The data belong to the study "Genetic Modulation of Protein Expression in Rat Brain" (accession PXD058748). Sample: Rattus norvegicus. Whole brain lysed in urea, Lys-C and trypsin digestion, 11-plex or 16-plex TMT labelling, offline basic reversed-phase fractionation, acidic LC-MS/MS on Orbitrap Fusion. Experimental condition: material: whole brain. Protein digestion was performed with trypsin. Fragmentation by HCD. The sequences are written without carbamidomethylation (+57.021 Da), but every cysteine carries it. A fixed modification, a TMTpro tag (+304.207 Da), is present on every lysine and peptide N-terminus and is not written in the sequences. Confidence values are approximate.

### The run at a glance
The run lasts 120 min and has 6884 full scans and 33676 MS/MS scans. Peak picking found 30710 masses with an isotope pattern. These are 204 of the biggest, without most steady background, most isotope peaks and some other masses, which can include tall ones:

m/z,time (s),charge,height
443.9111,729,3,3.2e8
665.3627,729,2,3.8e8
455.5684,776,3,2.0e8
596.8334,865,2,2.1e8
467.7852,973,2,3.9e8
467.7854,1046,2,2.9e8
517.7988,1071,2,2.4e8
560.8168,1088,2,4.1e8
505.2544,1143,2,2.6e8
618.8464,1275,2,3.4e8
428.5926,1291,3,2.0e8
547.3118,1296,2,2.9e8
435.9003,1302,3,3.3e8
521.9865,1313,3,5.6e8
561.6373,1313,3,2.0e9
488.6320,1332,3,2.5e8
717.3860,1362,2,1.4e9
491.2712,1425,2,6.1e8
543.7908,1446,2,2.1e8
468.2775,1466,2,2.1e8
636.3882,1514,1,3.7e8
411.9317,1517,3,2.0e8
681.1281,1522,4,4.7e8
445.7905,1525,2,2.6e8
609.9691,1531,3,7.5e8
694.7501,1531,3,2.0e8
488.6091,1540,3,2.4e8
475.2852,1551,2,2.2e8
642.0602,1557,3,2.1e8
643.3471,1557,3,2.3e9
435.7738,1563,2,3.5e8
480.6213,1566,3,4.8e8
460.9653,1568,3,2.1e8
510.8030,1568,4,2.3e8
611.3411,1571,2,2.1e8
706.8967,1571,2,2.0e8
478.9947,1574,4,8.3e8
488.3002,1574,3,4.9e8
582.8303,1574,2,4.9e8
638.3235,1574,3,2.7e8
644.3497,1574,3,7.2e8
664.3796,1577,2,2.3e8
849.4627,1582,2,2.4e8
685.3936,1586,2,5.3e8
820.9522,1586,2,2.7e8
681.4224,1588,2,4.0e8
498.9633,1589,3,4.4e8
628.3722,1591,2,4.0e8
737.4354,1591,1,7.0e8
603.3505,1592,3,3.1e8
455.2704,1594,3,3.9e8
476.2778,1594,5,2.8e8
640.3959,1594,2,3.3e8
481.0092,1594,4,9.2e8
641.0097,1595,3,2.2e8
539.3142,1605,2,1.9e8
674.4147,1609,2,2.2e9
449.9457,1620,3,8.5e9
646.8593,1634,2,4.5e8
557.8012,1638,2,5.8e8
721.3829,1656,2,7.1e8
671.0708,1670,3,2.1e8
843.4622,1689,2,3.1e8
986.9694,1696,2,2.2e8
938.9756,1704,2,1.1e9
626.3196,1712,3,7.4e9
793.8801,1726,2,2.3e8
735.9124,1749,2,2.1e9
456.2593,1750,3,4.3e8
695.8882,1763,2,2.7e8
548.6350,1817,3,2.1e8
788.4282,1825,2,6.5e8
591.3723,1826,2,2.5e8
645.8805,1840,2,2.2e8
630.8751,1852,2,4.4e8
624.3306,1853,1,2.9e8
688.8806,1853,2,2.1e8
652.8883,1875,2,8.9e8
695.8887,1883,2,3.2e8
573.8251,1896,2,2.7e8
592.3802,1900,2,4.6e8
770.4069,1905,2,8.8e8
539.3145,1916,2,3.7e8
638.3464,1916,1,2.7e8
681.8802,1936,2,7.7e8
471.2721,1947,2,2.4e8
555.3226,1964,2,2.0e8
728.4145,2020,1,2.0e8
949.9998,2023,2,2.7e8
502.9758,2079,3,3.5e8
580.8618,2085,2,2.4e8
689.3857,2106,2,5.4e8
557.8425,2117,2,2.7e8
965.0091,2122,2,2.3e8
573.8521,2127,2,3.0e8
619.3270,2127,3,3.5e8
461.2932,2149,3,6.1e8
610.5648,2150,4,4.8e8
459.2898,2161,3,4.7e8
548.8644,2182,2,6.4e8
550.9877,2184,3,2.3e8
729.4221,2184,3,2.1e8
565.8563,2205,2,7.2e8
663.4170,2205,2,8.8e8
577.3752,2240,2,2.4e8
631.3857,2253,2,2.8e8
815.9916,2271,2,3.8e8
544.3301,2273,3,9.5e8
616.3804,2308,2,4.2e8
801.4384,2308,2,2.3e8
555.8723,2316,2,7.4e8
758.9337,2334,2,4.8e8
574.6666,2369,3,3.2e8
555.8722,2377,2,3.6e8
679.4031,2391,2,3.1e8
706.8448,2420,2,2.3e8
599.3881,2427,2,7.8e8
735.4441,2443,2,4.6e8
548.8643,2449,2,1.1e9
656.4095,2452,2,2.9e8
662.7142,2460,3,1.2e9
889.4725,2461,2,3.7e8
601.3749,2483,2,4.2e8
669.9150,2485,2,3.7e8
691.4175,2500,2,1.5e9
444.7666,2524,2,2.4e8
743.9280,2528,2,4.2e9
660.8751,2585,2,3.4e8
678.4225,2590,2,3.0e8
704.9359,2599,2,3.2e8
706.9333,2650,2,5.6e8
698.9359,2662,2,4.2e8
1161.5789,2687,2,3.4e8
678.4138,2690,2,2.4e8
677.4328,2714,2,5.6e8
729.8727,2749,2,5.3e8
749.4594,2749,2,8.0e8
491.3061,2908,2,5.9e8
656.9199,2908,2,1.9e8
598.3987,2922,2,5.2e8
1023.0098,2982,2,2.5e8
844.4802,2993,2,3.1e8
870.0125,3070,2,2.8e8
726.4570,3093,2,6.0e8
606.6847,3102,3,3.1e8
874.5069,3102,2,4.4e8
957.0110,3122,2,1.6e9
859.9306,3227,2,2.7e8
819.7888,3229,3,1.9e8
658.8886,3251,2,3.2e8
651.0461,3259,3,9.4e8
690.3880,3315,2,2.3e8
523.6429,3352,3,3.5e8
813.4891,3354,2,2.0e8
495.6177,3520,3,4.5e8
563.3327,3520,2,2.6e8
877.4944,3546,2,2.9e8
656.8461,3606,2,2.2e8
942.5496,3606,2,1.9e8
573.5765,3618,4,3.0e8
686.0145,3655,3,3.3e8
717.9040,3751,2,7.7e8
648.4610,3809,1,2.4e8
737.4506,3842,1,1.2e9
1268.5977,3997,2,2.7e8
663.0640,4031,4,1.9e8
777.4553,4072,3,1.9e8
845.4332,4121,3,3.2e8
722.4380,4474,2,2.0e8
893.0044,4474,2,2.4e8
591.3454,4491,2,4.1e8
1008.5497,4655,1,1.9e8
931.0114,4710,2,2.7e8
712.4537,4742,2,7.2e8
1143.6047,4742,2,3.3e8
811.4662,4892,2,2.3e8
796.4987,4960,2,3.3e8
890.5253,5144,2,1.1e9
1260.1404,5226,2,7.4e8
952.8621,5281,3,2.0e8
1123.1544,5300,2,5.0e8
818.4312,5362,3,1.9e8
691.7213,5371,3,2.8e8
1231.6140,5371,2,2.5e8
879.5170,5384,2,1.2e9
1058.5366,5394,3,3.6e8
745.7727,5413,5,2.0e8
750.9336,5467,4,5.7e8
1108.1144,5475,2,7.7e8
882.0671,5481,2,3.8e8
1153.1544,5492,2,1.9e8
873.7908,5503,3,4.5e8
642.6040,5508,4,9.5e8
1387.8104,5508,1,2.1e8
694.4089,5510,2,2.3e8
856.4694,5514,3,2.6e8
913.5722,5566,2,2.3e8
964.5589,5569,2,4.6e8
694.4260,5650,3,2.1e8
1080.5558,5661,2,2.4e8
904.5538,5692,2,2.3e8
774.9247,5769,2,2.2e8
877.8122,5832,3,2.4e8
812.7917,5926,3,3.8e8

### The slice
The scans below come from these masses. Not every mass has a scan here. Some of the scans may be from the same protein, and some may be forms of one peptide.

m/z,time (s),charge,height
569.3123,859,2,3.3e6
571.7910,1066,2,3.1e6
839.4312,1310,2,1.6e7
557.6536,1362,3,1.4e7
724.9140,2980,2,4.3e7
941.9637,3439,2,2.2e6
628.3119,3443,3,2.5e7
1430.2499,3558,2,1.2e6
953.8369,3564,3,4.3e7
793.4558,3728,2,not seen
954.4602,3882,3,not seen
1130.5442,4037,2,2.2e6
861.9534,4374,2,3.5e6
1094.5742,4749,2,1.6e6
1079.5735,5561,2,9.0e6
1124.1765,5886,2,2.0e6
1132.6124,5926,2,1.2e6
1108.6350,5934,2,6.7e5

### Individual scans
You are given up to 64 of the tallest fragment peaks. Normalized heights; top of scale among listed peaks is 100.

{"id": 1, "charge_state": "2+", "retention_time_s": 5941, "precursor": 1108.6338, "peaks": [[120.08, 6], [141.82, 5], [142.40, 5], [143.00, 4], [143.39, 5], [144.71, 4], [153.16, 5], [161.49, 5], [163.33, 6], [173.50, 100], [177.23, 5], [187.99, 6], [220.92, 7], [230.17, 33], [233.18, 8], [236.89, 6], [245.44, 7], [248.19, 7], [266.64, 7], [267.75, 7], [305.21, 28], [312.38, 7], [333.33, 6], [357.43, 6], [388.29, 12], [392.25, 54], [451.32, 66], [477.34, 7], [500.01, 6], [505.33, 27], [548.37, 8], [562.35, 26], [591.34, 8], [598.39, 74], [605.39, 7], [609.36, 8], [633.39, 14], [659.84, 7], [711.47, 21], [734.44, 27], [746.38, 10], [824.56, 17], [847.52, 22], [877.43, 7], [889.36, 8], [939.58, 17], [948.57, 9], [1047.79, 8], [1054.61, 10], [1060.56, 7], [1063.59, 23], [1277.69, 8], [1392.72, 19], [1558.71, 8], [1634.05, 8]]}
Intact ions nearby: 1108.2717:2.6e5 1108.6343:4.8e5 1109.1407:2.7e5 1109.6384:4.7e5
Fragment ions: 451.32 (y1), 598.39 (y2), 711.47 (y3), 824.56 (y4), 939.58 (y5), 1054.61 (y6), 392.25 (b1), 505.33 (b2), 562.35 (b3), 633.39 (b4), 734.44 (b5), 847.52 (b6), 948.57 (b7), 1063.59 (b8), 1277.69 (b10), 1392.72 (b11), 477.34 (a2), 605.39 (a4), 120.08 (imm. F), 305.21 (whole tag)
Proposed sequence: SIGATLTDVDDLIFK [confident, 99%]
From: Vacuolar protein sorting 13 homolog C (Vps13c, A0A8I5ZMR7)

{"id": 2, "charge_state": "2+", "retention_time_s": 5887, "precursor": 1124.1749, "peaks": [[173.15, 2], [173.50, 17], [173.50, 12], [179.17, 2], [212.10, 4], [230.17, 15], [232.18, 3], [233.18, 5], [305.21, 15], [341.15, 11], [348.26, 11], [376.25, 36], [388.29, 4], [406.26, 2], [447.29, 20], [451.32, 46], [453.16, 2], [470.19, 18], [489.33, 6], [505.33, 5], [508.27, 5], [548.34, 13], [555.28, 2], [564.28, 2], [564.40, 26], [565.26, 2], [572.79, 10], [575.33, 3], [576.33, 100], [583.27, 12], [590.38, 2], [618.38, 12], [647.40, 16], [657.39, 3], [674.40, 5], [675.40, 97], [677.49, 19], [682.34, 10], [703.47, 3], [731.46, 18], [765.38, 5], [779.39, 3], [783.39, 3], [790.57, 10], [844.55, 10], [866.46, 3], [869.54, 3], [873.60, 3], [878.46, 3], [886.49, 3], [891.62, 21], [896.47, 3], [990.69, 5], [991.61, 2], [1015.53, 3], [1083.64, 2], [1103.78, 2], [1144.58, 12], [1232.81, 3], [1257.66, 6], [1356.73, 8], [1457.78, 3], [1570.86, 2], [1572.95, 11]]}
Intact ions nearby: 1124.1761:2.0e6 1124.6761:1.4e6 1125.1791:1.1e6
Fragment ions: 451.32 (y1), 564.40 (y2), 677.49 (y3), 790.57 (y4), 891.62 (y5), 990.69 (y6), 1103.78 (y7), 1232.81 (y8), 1572.95 (y11), 376.25 (b1), 447.29 (b2), 576.33 (b3), 675.40 (b4), 886.49 (b6), 1015.53 (b7), 1144.58 (b8), 1257.66 (b9), 1356.73 (b10), 1457.78 (b11), 1570.86 (b12), 873.60 (y5-H2O), 657.39 (b4-H2O), 348.26 (a1), 548.34 (a3), 647.40 (a4), 212.10 (int. PN), 341.15 (int. PNE), 470.19 (int. PNEE), 583.27 (int. PNEEL), 682.34 (int. PNEELV), 305.21 (whole tag)
Proposed sequence: AAEVPNEELVTLLLK [confident, 99%]
From: Vacuolar protein sorting 13 homolog C (Vps13c, A0A8I5ZMR7)

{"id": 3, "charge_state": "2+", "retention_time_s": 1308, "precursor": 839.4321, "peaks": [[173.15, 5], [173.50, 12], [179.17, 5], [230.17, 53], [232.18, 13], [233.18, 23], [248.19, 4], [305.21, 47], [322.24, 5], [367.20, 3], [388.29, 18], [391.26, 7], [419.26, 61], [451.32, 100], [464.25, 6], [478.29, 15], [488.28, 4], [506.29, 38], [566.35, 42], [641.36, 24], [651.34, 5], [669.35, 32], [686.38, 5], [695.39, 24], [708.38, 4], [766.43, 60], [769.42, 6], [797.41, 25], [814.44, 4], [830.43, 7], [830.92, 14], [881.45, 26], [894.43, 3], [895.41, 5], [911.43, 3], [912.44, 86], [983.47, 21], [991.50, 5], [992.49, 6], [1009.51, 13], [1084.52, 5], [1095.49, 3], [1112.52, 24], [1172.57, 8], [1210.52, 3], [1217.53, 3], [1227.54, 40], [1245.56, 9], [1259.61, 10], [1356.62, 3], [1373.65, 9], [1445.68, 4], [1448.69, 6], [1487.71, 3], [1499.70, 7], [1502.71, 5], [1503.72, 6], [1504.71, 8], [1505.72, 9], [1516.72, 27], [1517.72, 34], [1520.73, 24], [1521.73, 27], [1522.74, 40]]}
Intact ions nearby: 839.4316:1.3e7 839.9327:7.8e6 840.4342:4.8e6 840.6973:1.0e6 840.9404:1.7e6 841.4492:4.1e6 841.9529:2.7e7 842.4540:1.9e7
Fragment ions: 451.32 (y1), 566.35 (y2), 695.39 (y3), 766.43 (y4), 881.45 (y5), 1009.51 (y6), 1172.57 (y7), 1259.61 (y8), 419.26 (b1), 506.29 (b2), 669.35 (b3), 797.41 (b4), 912.44 (b5), 983.47 (b6), 1112.52 (b7), 1227.54 (b8), 991.50 (y6-H2O), 992.49 (y6-NH3), 488.28 (b2-H2O), 651.34 (b3-H2O), 894.43 (b5-H2O), 895.41 (b5-NH3), 1095.49 (b7-NH3), 1210.52 (b8-NH3), 391.26 (a1), 478.29 (a2), 641.36 (a3), 769.42 (a4), 1084.52 (a7), 830.43 (p-H2O^2), 830.92 (p-NH3^2), 305.21 (whole tag)
Proposed sequence: NSYQDAEDK [confident, 99%]
From: Non-muscle caldesmon (Cald1, Q62736)

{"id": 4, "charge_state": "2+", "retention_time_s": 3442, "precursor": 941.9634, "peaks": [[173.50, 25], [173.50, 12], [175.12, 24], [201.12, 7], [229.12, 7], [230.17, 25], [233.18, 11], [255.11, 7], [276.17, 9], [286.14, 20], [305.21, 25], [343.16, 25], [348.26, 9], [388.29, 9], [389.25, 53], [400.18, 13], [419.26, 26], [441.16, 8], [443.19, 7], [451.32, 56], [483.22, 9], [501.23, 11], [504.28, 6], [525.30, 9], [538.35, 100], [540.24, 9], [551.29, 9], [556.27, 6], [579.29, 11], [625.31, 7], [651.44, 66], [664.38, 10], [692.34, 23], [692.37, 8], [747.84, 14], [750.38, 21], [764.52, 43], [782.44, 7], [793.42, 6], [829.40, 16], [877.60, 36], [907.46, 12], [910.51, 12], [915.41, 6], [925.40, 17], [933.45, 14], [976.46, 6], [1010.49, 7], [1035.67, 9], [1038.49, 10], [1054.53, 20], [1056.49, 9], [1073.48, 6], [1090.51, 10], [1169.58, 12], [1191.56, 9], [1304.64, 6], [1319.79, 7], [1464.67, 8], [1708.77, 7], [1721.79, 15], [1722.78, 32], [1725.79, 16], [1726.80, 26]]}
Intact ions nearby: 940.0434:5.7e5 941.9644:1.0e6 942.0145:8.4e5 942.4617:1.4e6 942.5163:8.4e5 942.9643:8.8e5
Fragment ions: 175.12 (y1), 276.17 (y2), 389.25 (y3), 504.28 (y4), 692.34 (y6), 829.40 (y7), 976.46 (y8), 1090.51 (y9), 1191.56 (y10), 1304.64 (y11), 1464.67 (y12), 419.26 (b1), 579.29 (b2), 692.37 (b3), 793.42 (b4), 907.46 (b5), 1054.53 (b6), 747.84 (b10^2), 1073.48 (y9-NH3), 551.29 (a2), 664.38 (a3), 933.45 (p-NH3^2), 441.16 (int. HGMD), 305.21 (whole tag)
Proposed sequence: NCLTNFHGMDLTR [confident, 99%]
From: Small ribosomal subunit protein eS1 (Rps3a, P49242)

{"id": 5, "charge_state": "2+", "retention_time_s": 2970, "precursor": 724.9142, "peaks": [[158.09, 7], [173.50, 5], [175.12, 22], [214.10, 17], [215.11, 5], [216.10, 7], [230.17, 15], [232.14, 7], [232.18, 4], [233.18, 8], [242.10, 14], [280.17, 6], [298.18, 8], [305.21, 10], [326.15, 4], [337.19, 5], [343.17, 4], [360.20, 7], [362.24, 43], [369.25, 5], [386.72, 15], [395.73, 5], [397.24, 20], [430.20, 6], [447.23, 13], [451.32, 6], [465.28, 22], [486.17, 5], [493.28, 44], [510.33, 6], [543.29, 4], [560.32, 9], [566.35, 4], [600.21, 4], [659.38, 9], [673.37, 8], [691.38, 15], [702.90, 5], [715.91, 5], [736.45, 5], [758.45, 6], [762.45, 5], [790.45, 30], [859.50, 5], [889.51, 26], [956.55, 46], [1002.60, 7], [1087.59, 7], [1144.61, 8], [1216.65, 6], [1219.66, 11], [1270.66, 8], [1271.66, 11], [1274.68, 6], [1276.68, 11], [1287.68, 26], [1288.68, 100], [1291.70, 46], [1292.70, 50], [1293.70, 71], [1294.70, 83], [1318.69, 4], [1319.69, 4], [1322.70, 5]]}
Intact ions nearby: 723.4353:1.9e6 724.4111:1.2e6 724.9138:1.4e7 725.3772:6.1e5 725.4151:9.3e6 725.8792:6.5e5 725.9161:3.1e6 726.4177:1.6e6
Fragment ions: 175.12 (y1), 232.14 (y2), 360.20 (y3), 447.23 (y4), 560.32 (y5), 659.38 (y6), 758.45 (y7), 859.50 (y8), 956.55 (y9), 1087.59 (y10), 362.24 (b1), 493.28 (b2), 691.38 (b4), 790.45 (b5), 889.51 (b6), 1002.60 (b7), 158.09 (y1-NH3), 215.11 (y2-NH3), 343.17 (y3-NH3), 430.20 (y4-NH3), 543.29 (y5-NH3), 673.37 (b4-H2O), 465.28 (a2), 762.45 (a5), 715.91 (p-H2O^2), 280.17 (int. PTV-H2O), 298.18 (int. PTV), 397.24 (int. PTVV), 510.33 (int. PTVVI), 305.21 (whole tag)
Proposed sequence: GMPTVVISQGR [confident, 99%]
From: Dihydropyrimidinase-related protein 4 (Dpysl4, Q62951)

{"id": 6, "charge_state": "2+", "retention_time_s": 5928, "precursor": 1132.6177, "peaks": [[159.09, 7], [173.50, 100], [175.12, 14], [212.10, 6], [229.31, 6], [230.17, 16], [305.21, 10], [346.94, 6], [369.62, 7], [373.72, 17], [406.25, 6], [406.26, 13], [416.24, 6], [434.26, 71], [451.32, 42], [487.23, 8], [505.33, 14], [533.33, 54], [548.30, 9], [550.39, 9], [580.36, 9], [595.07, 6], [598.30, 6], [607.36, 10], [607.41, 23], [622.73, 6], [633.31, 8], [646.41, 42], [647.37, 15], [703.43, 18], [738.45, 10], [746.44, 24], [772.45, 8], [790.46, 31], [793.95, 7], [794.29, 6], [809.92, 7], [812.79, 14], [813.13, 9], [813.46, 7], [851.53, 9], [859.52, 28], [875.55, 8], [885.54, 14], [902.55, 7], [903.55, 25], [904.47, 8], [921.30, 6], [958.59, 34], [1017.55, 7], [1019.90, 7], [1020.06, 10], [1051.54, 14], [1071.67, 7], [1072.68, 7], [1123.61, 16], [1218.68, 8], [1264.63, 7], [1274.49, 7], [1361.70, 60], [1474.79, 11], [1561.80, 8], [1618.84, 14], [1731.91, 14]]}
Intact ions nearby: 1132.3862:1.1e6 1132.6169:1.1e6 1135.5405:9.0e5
Fragment ions: 175.12 (y1), 633.31 (y5), 904.47 (y8), 1051.54 (y9), 1264.63 (y11), 1361.70 (y12), 1474.79 (y13), 1561.80 (y14), 1618.84 (y15), 809.92 (y15^2), 1731.91 (y16), 434.26 (b1), 533.33 (b2), 646.41 (b3), 703.43 (b4), 790.46 (b5), 903.55 (b6), 772.45 (b5-H2O), 885.54 (b6-H2O), 406.26 (a1), 505.33 (a2), 875.55 (a6), 1123.61 (p-H2O^2), 212.10 (int. PN), 305.21 (whole tag)
Proposed sequence: EVLGSLPNVFSALCLNAR [confident, 99%]
From: E3 ubiquitin-protein ligase HUWE1 (Huwe1, P51593)

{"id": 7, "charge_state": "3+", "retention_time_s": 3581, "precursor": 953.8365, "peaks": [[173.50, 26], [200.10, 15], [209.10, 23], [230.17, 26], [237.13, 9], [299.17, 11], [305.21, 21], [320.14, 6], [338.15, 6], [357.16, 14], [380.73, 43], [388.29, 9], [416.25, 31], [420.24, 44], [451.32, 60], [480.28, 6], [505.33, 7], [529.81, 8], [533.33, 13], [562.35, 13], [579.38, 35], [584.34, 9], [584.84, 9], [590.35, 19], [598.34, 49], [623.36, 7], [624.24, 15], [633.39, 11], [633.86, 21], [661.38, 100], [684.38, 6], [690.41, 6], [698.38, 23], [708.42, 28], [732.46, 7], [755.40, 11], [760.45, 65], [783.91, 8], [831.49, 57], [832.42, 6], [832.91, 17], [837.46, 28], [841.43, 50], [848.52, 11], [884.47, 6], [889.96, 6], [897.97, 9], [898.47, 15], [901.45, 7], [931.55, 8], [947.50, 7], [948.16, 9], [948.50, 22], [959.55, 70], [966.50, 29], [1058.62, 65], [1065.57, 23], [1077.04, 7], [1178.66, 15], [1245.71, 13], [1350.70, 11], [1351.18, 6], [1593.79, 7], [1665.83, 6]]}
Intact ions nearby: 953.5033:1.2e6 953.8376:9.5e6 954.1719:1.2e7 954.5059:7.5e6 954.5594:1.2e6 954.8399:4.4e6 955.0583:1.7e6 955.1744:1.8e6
Fragment ions: 451.32 (y1), 579.38 (y2), 708.42 (y3), 837.46 (y4), 966.50 (y5), 1065.57 (y6), 1178.66 (y7), 1350.70 (y9), 1593.79 (y11), 832.91 (y12^2), 901.45 (y13^2), 420.24 (b1), 533.33 (b2), 590.35 (b3), 661.38 (b4), 760.45 (b5), 831.49 (b6), 959.55 (b7), 1058.62 (b8), 598.34 (b9^2), 633.86 (b10^2), 698.38 (b11^2), 755.40 (b12^2), 783.91 (b13^2), 841.43 (b14^2), 897.97 (b15^2), 947.50 (b16^2), 690.41 (y3-H2O), 948.50 (y5-H2O), 832.42 (b14-H2O^2), 505.33 (a2), 562.35 (a3), 633.39 (a4), 732.46 (a5), 931.55 (a7), 948.16 (p-NH3^3), 200.10 (int. AQ), 209.10 (int. HA), 237.13 (int. VH), 299.17 (int. VAQ), 320.14 (int. HAE-H2O), 338.15 (int. HAE), 305.21 (whole tag), 898.47 (b15^2 isotope)
Proposed sequence: DLGAVAQVHAENGDIVEEEQK [confident, 99%]
From: Dihydropyrimidinase-related protein 4 (Dpysl4, Q62951)

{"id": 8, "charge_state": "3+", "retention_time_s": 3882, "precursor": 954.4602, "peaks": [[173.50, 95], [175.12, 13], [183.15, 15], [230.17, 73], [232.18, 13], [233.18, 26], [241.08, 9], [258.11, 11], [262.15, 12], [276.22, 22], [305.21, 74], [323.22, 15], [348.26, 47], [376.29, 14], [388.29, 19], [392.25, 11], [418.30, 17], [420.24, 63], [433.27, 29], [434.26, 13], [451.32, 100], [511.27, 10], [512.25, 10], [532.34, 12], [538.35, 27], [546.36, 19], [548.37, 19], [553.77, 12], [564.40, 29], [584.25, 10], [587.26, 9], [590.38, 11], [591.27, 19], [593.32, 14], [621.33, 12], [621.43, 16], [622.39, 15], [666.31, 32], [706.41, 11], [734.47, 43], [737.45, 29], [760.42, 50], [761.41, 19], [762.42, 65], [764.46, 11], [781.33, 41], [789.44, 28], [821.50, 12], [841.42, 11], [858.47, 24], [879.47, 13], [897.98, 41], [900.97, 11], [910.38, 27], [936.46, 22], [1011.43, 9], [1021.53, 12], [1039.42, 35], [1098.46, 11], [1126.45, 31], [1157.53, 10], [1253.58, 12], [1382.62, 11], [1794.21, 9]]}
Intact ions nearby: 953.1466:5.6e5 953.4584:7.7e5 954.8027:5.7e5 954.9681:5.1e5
Fragment ions: 175.12 (y1), 262.15 (y2), 591.27 (y5), 841.42 (y7), 1157.53 (y10), 433.27 (b1), 546.36 (b2), 789.44 (b4), 1021.53 (b6), 305.21 (whole tag)
Proposed sequence: QIQDMTPLSEQEMNAHLAEESR [probable, 90%]
From: Plexin-D1 (Plxnd1, D4AA77)

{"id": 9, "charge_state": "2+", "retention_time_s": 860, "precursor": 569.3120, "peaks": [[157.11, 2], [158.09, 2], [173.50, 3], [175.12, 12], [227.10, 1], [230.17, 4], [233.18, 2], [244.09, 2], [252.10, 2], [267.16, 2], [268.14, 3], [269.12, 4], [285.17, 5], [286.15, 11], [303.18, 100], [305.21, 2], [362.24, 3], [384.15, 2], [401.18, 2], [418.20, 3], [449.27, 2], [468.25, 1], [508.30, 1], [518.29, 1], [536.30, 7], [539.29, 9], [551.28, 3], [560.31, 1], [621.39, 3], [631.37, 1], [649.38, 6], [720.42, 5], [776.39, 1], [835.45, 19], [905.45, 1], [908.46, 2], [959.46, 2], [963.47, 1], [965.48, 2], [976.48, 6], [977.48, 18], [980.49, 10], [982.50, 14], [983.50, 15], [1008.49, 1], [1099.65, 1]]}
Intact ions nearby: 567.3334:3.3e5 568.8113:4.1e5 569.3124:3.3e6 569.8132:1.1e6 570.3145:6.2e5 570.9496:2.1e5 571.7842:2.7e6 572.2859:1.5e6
Fragment ions: 175.12 (y1), 303.18 (y2), 418.20 (y3), 776.39 (y7), 362.24 (b1), 449.27 (b2), 536.30 (b3), 649.38 (b4), 720.42 (b5), 835.45 (b6), 157.11 (y1-H2O), 158.09 (y1-NH3), 285.17 (y2-H2O), 286.15 (y2-NH3), 401.18 (y3-NH3), 518.29 (b3-H2O), 631.37 (b4-H2O), 508.30 (a3), 621.39 (a4), 560.31 (p-H2O^2), 244.09 (int. DQ), 305.21 (whole tag)
Proposed sequence: GSSLADQR [confident, 99%]
From: Target of myb1 homolog (Chicken), isoform CRA_a (Tom1, A6JY95)

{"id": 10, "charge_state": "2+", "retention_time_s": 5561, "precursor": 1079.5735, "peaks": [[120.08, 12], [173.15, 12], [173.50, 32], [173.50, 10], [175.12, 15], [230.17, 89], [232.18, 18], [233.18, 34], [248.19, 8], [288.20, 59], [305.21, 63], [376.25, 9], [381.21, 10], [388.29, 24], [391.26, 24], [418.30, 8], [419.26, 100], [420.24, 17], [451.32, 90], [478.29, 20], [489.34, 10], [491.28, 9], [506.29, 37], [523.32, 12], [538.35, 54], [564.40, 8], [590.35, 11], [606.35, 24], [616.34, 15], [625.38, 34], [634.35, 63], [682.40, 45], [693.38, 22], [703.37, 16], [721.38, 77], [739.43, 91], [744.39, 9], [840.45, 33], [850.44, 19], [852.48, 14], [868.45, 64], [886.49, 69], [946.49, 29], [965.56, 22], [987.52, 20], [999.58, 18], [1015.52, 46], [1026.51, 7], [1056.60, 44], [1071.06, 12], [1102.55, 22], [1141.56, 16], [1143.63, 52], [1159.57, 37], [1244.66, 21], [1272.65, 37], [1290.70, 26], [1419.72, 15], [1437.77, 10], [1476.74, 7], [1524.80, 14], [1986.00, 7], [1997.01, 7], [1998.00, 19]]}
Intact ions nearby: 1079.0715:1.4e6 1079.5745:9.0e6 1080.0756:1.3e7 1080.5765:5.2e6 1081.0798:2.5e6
Fragment ions: 451.32 (y1), 538.35 (y2), 625.38 (y3), 682.40 (y4), 739.43 (y5), 886.49 (y6), 999.58 (y7), 1056.60 (y8), 1143.63 (y9), 1290.70 (y10), 1437.77 (y11), 1524.80 (y12), 419.26 (b1), 506.29 (b2), 634.35 (b3), 721.38 (b4), 868.45 (b5), 1015.52 (b6), 1102.55 (b7), 1159.57 (b8), 1272.65 (b9), 1419.72 (b10), 1476.74 (b11), 616.34 (b3-H2O), 703.37 (b4-H2O), 850.44 (b5-H2O), 1141.56 (b8-H2O), 391.26 (a1), 478.29 (a2), 606.35 (a3), 693.38 (a4), 840.45 (a5), 987.52 (a6), 1244.66 (a9), 1071.06 (p-NH3^2), 120.08 (imm. F), 305.21 (whole tag)
Proposed sequence: NSQSFFSGLFGGSSK [confident, 99%]
From: Alpha-soluble NSF attachment protein (Napa, P54921)

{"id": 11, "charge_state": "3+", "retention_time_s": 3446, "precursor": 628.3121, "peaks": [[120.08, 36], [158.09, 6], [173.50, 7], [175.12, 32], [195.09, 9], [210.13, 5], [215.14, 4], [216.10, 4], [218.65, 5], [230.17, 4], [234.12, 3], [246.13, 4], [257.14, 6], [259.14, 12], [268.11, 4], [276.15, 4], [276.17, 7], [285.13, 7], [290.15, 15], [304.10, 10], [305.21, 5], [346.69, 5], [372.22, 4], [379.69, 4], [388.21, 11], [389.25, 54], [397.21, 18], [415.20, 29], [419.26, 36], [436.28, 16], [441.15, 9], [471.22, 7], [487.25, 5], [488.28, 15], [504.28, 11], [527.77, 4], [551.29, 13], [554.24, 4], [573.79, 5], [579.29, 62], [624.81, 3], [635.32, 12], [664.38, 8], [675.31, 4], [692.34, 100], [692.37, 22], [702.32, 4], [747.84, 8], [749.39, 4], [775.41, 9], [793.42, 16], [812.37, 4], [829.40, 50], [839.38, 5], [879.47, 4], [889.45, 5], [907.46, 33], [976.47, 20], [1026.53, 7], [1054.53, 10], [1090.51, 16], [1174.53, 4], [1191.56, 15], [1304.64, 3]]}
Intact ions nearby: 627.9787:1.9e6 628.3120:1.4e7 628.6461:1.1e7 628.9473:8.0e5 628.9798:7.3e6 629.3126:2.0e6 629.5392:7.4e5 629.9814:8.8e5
The same neutral mass as scan 4, in a different charge state and at about the same time. Shared peaks include that scan's y3, y4, y6, y7, y8, y9, y10 and y11.
Fragment ions: 175.12 (y1), 276.17 (y2), 389.25 (y3), 504.28 (y4), 635.32 (y5), 692.34 (y6), 829.40 (y7), 415.20 (y7^2), 976.47 (y8), 1090.51 (y9), 1191.56 (y10), 1304.64 (y11), 419.26 (b1), 579.29 (b2), 692.37 (b3), 793.42 (b4), 907.46 (b5), 1054.53 (b6), 624.81 (b8^2), 747.84 (b10^2), 158.09 (y1-NH3), 259.14 (y2-NH3), 372.22 (y3-NH3), 487.25 (y4-NH3), 675.31 (y6-NH3), 812.37 (y7-NH3), 1174.53 (y10-NH3), 775.41 (b4-H2O), 889.45 (b5-H2O), 551.29 (a2), 664.38 (a3), 879.47 (a5), 1026.53 (a6), 195.09 (int. HG), 215.14 (int. LT), 216.10 (int. TN), 257.14 (int. FH-CO), 285.13 (int. FH), 304.10 (int. GMD), 441.15 (int. HGMD), 120.08 (imm. F), 305.21 (whole tag)
Proposed sequence: NCLTNFHGMDLTR [confident, 99%]
From: Small ribosomal subunit protein eS1 (Rps3a, P49242)

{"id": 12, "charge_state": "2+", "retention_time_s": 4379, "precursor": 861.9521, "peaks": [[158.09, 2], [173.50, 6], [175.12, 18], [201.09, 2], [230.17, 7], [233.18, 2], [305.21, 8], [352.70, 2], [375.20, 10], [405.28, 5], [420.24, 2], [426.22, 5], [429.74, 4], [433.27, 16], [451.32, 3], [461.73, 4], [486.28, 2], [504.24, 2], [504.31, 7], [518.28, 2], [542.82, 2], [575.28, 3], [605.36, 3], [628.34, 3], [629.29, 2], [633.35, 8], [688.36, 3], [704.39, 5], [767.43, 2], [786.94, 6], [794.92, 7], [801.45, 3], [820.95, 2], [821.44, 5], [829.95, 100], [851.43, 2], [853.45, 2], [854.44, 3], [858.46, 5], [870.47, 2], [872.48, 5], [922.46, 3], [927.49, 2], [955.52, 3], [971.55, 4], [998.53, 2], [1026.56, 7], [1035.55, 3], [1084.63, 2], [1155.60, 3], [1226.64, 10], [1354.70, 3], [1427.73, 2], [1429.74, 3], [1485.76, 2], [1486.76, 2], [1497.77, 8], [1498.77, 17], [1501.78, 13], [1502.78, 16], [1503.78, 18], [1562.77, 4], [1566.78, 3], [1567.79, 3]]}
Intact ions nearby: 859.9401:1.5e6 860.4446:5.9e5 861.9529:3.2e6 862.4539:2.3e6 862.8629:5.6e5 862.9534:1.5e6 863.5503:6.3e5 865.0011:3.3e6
Fragment ions: 175.12 (y1), 375.20 (y3), 504.24 (y4), 575.28 (y5), 688.36 (y6), 801.45 (y7), 872.48 (y8), 433.27 (b1), 504.31 (b2), 633.35 (b3), 704.39 (b4), 851.43 (b5), 922.46 (b6), 1035.55 (b7), 158.09 (y1-NH3), 955.52 (y9-CH4SO), 1026.56 (y10-CH4SO), 1155.60 (y11-CH4SO), 1226.64 (y12-CH4SO), 858.46 (b6-CH4SO), 971.55 (b7-CH4SO), 1084.63 (b8-CH4SO), 405.28 (a1), 605.36 (a3), 829.95 (p-CH4SO^2), 853.45 (p-NH3^2), 305.21 (whole tag)
Proposed sequence: QAEAM(ox)ALLAEAER [confident, 99%]
From: Alpha-soluble NSF attachment protein (Napa, P54921)

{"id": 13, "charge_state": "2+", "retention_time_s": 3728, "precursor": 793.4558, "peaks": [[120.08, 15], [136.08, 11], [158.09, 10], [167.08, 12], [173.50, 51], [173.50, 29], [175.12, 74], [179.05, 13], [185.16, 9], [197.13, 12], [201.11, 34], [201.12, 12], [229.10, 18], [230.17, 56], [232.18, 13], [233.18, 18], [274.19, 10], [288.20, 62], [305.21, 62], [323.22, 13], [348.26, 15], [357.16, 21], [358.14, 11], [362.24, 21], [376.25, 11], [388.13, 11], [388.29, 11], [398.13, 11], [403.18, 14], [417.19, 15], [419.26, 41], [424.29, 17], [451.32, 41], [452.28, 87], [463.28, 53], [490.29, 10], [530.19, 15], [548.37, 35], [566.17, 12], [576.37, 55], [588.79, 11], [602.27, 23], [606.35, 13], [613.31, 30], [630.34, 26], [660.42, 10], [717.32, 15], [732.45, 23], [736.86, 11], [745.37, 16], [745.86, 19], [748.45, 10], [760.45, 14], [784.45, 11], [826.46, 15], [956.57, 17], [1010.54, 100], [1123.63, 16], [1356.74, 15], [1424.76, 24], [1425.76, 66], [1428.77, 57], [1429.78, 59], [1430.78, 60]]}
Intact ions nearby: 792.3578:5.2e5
Fragment ions: 175.12 (y1), 274.19 (y2), 630.34 (y5), 826.46 (y7), 1010.54 (y9), 1123.63 (y10), 362.24 (b1), 463.28 (b2), 576.37 (b3), 760.45 (b5), 956.57 (b7), 158.09 (y1-NH3), 417.19 (y3-NH3), 613.31 (y5-NH3), 548.37 (a3), 732.45 (a5), 784.45 (p-H2O^2), 357.16 (int. PVC), 305.21 (whole tag)
Proposed sequence: GTLPSPVPVCVR [confident, 99%]
From: Plexin-D1 (Plxnd1, D4AA77)

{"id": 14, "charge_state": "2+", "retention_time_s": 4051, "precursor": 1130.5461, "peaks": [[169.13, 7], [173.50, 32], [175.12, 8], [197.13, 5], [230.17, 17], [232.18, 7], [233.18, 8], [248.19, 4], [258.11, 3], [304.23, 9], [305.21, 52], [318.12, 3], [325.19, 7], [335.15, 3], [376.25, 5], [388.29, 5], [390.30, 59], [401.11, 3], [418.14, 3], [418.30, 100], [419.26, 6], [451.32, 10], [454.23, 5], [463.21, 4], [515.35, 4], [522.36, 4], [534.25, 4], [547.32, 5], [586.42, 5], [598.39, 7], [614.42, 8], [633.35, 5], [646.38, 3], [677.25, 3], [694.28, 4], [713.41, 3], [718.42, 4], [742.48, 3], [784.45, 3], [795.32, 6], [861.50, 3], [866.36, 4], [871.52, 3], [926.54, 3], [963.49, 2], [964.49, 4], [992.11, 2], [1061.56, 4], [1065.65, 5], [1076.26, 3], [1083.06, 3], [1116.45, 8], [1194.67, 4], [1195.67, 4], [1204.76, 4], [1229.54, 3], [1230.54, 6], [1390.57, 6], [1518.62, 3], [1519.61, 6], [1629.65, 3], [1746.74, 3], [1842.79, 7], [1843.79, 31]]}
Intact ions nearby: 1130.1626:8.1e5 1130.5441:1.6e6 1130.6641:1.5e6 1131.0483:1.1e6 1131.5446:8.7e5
Fragment ions: 175.12 (y1), 335.15 (y2), 463.21 (y3), 534.25 (y4), 694.28 (y5), 795.32 (y6), 866.36 (y7), 1116.45 (y9), 1229.54 (y10), 1518.62 (y12), 1842.79 (y15), 418.30 (b1), 515.35 (b2), 614.42 (b3), 742.48 (b4), 871.52 (b5), 318.12 (y2-NH3), 677.25 (y5-NH3), 1629.65 (y13-NH3), 390.30 (a1), 586.42 (a3), 169.13 (int. PV-CO), 197.13 (int. PV), 258.11 (int. QE), 325.19 (int. PVQ), 418.14 (int. QEC), 454.23 (int. PVQE), 305.21 (whole tag)
Proposed sequence: LPVQECLSYATCAQCR [confident, 99%]
From: Plexin-B2 (Plxnb2, A6K7K6)

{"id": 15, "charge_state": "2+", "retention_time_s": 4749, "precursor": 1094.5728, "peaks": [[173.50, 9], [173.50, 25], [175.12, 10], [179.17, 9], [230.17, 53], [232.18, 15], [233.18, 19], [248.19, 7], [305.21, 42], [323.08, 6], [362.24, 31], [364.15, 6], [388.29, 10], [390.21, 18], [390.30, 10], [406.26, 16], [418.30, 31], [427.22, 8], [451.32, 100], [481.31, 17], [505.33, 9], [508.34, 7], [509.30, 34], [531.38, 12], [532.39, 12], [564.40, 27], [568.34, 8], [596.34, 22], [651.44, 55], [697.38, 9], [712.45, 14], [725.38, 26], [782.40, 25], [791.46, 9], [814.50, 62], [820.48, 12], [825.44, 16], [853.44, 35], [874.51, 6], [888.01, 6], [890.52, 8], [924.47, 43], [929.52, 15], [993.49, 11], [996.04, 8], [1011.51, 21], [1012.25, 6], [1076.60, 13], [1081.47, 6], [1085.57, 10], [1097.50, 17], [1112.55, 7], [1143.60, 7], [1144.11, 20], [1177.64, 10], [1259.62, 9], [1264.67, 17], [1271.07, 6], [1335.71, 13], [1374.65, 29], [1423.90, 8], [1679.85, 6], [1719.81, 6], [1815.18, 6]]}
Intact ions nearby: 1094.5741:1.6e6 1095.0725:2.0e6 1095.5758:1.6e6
Fragment ions: 451.32 (y1), 564.40 (y2), 651.44 (y3), 814.50 (y4), 929.52 (y5), 1076.60 (y6), 1177.64 (y7), 1264.67 (y8), 1335.71 (y9), 1679.85 (y13), 362.24 (b1), 509.30 (b2), 596.34 (b3), 725.38 (b4), 782.40 (b5), 853.44 (b6), 924.47 (b7), 1011.51 (b8), 1112.55 (b9), 1259.62 (b10), 1374.65 (b11), 993.49 (b8-H2O), 1719.81 (b14-H2O), 481.31 (a2), 568.34 (a3), 697.38 (a4), 825.44 (a6), 1085.57 (p-H2O^2), 364.15 (int. FSE), 305.21 (whole tag)
Proposed sequence: GFSEGAASTFDYSLK [confident, 99%]
From: Vacuolar protein sorting 13 homolog C (Vps13c, A0A8I5ZMR7)

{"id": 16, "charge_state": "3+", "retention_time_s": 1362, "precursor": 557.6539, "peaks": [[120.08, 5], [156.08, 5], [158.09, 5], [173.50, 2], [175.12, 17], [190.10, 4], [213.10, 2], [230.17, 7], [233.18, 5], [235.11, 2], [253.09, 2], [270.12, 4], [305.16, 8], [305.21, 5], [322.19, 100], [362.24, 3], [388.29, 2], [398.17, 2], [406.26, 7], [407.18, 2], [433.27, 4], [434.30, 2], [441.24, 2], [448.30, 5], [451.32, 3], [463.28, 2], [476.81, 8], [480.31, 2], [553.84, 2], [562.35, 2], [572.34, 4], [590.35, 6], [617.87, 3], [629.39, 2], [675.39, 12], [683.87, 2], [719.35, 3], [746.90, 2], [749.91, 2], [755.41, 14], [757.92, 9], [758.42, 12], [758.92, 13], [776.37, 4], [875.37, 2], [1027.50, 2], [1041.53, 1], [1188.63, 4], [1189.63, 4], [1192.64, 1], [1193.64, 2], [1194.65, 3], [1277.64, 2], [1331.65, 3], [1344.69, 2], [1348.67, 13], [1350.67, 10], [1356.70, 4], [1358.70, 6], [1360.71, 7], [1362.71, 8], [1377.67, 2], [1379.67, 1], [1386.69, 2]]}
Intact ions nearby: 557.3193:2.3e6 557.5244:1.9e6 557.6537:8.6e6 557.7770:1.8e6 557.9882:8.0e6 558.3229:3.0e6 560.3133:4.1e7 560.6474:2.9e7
Fragment ions: 175.12 (y1), 322.19 (y2), 719.35 (y6), 776.37 (y7), 362.24 (b1), 463.28 (b2), 448.30 (b3^2), 476.81 (b4^2), 553.84 (b6^2), 617.87 (b7^2), 675.39 (b8^2), 158.09 (y1-NH3), 305.16 (y2-NH3), 398.17 (int. PGQD), 120.08 (imm. F), 305.21 (whole tag)
Proposed sequence: GTKGPGQDFR [confident, 99%]
From: Prostaglandin-H2 D-isomerase (Ptgds, P22057)

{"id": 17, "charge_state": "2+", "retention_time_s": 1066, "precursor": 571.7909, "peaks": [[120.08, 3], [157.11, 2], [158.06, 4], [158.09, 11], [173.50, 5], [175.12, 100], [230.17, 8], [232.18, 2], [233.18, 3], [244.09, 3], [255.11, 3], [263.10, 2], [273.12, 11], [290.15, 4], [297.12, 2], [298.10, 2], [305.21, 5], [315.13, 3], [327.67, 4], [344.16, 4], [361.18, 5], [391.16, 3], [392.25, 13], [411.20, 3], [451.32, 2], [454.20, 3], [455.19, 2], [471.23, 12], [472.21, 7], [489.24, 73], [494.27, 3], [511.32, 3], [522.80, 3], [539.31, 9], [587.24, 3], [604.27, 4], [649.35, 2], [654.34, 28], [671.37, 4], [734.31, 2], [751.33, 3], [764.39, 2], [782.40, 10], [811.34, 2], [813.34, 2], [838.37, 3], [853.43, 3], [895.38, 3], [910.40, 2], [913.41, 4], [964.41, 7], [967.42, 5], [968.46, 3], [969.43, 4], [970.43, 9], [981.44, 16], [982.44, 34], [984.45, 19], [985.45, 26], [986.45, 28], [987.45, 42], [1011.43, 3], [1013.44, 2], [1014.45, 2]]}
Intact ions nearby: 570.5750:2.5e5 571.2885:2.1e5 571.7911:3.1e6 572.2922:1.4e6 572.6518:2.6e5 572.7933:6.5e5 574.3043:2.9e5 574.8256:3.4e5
Fragment ions: 175.12 (y1), 290.15 (y2), 361.18 (y3), 489.24 (y4), 604.27 (y5), 751.33 (y6), 392.25 (b1), 539.31 (b2), 654.34 (b3), 782.40 (b4), 853.43 (b5), 968.46 (b6), 157.11 (y1-H2O), 158.09 (y1-NH3), 273.12 (y2-NH3), 344.16 (y3-NH3), 471.23 (y4-H2O), 472.21 (y4-NH3), 587.24 (y5-NH3), 734.31 (y6-NH3), 764.39 (b4-H2O), 511.32 (a2), 244.09 (int. DQ), 263.10 (int. FD), 315.13 (int. DQA), 391.16 (int. FDQ), 120.08 (imm. F), 305.21 (whole tag)
Proposed sequence: SFDQADR [confident, 99%]
From: E3 ubiquitin-protein ligase HUWE1 (Huwe1, P51593)

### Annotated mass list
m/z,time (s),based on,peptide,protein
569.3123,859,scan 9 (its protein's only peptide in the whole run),GSSLADQR,Tom1 (rests on one peptide)
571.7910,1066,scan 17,SFDQADR,Huwe1
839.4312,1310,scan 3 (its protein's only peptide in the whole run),NSYQDAEDK,Cald1 (rests on one peptide)
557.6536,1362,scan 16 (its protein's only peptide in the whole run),GTKGPGQDFR,Ptgds (rests on one peptide)
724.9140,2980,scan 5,GMPTVVISQGR,Dpysl4
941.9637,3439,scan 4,NCLTNFHGMDLTR,Rps3a
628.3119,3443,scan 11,NCLTNFHGMDLTR,Rps3a
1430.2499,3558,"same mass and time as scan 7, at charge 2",DLGAVAQVHAENGDIVEEEQK,Dpysl4
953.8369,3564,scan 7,DLGAVAQVHAENGDIVEEEQK,Dpysl4
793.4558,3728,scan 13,GTLPSPVPVCVR,Plxnd1
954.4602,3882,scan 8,QIQDMTPLSEQEMNAHLAEESR,Plxnd1
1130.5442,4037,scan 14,LPVQECLSYATCAQCR,Plxnb2
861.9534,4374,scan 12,QAEAM(ox)ALLAEAER,Napa
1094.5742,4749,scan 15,GFSEGAASTFDYSLK,Vps13c
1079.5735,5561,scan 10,NSQSFFSGLFGGSSK,Napa
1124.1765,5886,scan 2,AAEVPNEELVTLLLK,Vps13c
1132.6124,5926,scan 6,EVLGSLPNVFSALCLNAR,Huwe1
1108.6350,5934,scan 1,SIGATLTDVDDLIFK,Vps13c

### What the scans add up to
- Scans 1, 2 and 15: 3 peptides of Vacuolar protein sorting 13 homolog C (Vps13c, A0A8I5ZMR7). These scans cover residues 876-890, 2377-2391 and 3339-3353 of its 3718 residues.
- Scans 5 and 7: 2 peptides of Dihydropyrimidinase-related protein 4 (Dpysl4, Q62951). These scans cover residues 182-202 and 433-443 of its 564 residues.
- Scans 6 and 17: 2 peptides of E3 ubiquitin-protein ligase HUWE1 (Huwe1, P51593). These scans cover residues 675-692 and 4367-4373 of its 4454 residues.
- Scans 8 and 13: 2 peptides of Plexin-D1 (Plxnd1, D4AA77). These scans cover residues 1112-1123 and 1912-1933 of its 1996 residues.
- Scans 10 and 12: 2 peptides of Alpha-soluble NSF attachment protein (Napa, P54921). These scans cover residues 7-19 and 23-37 of its 295 residues.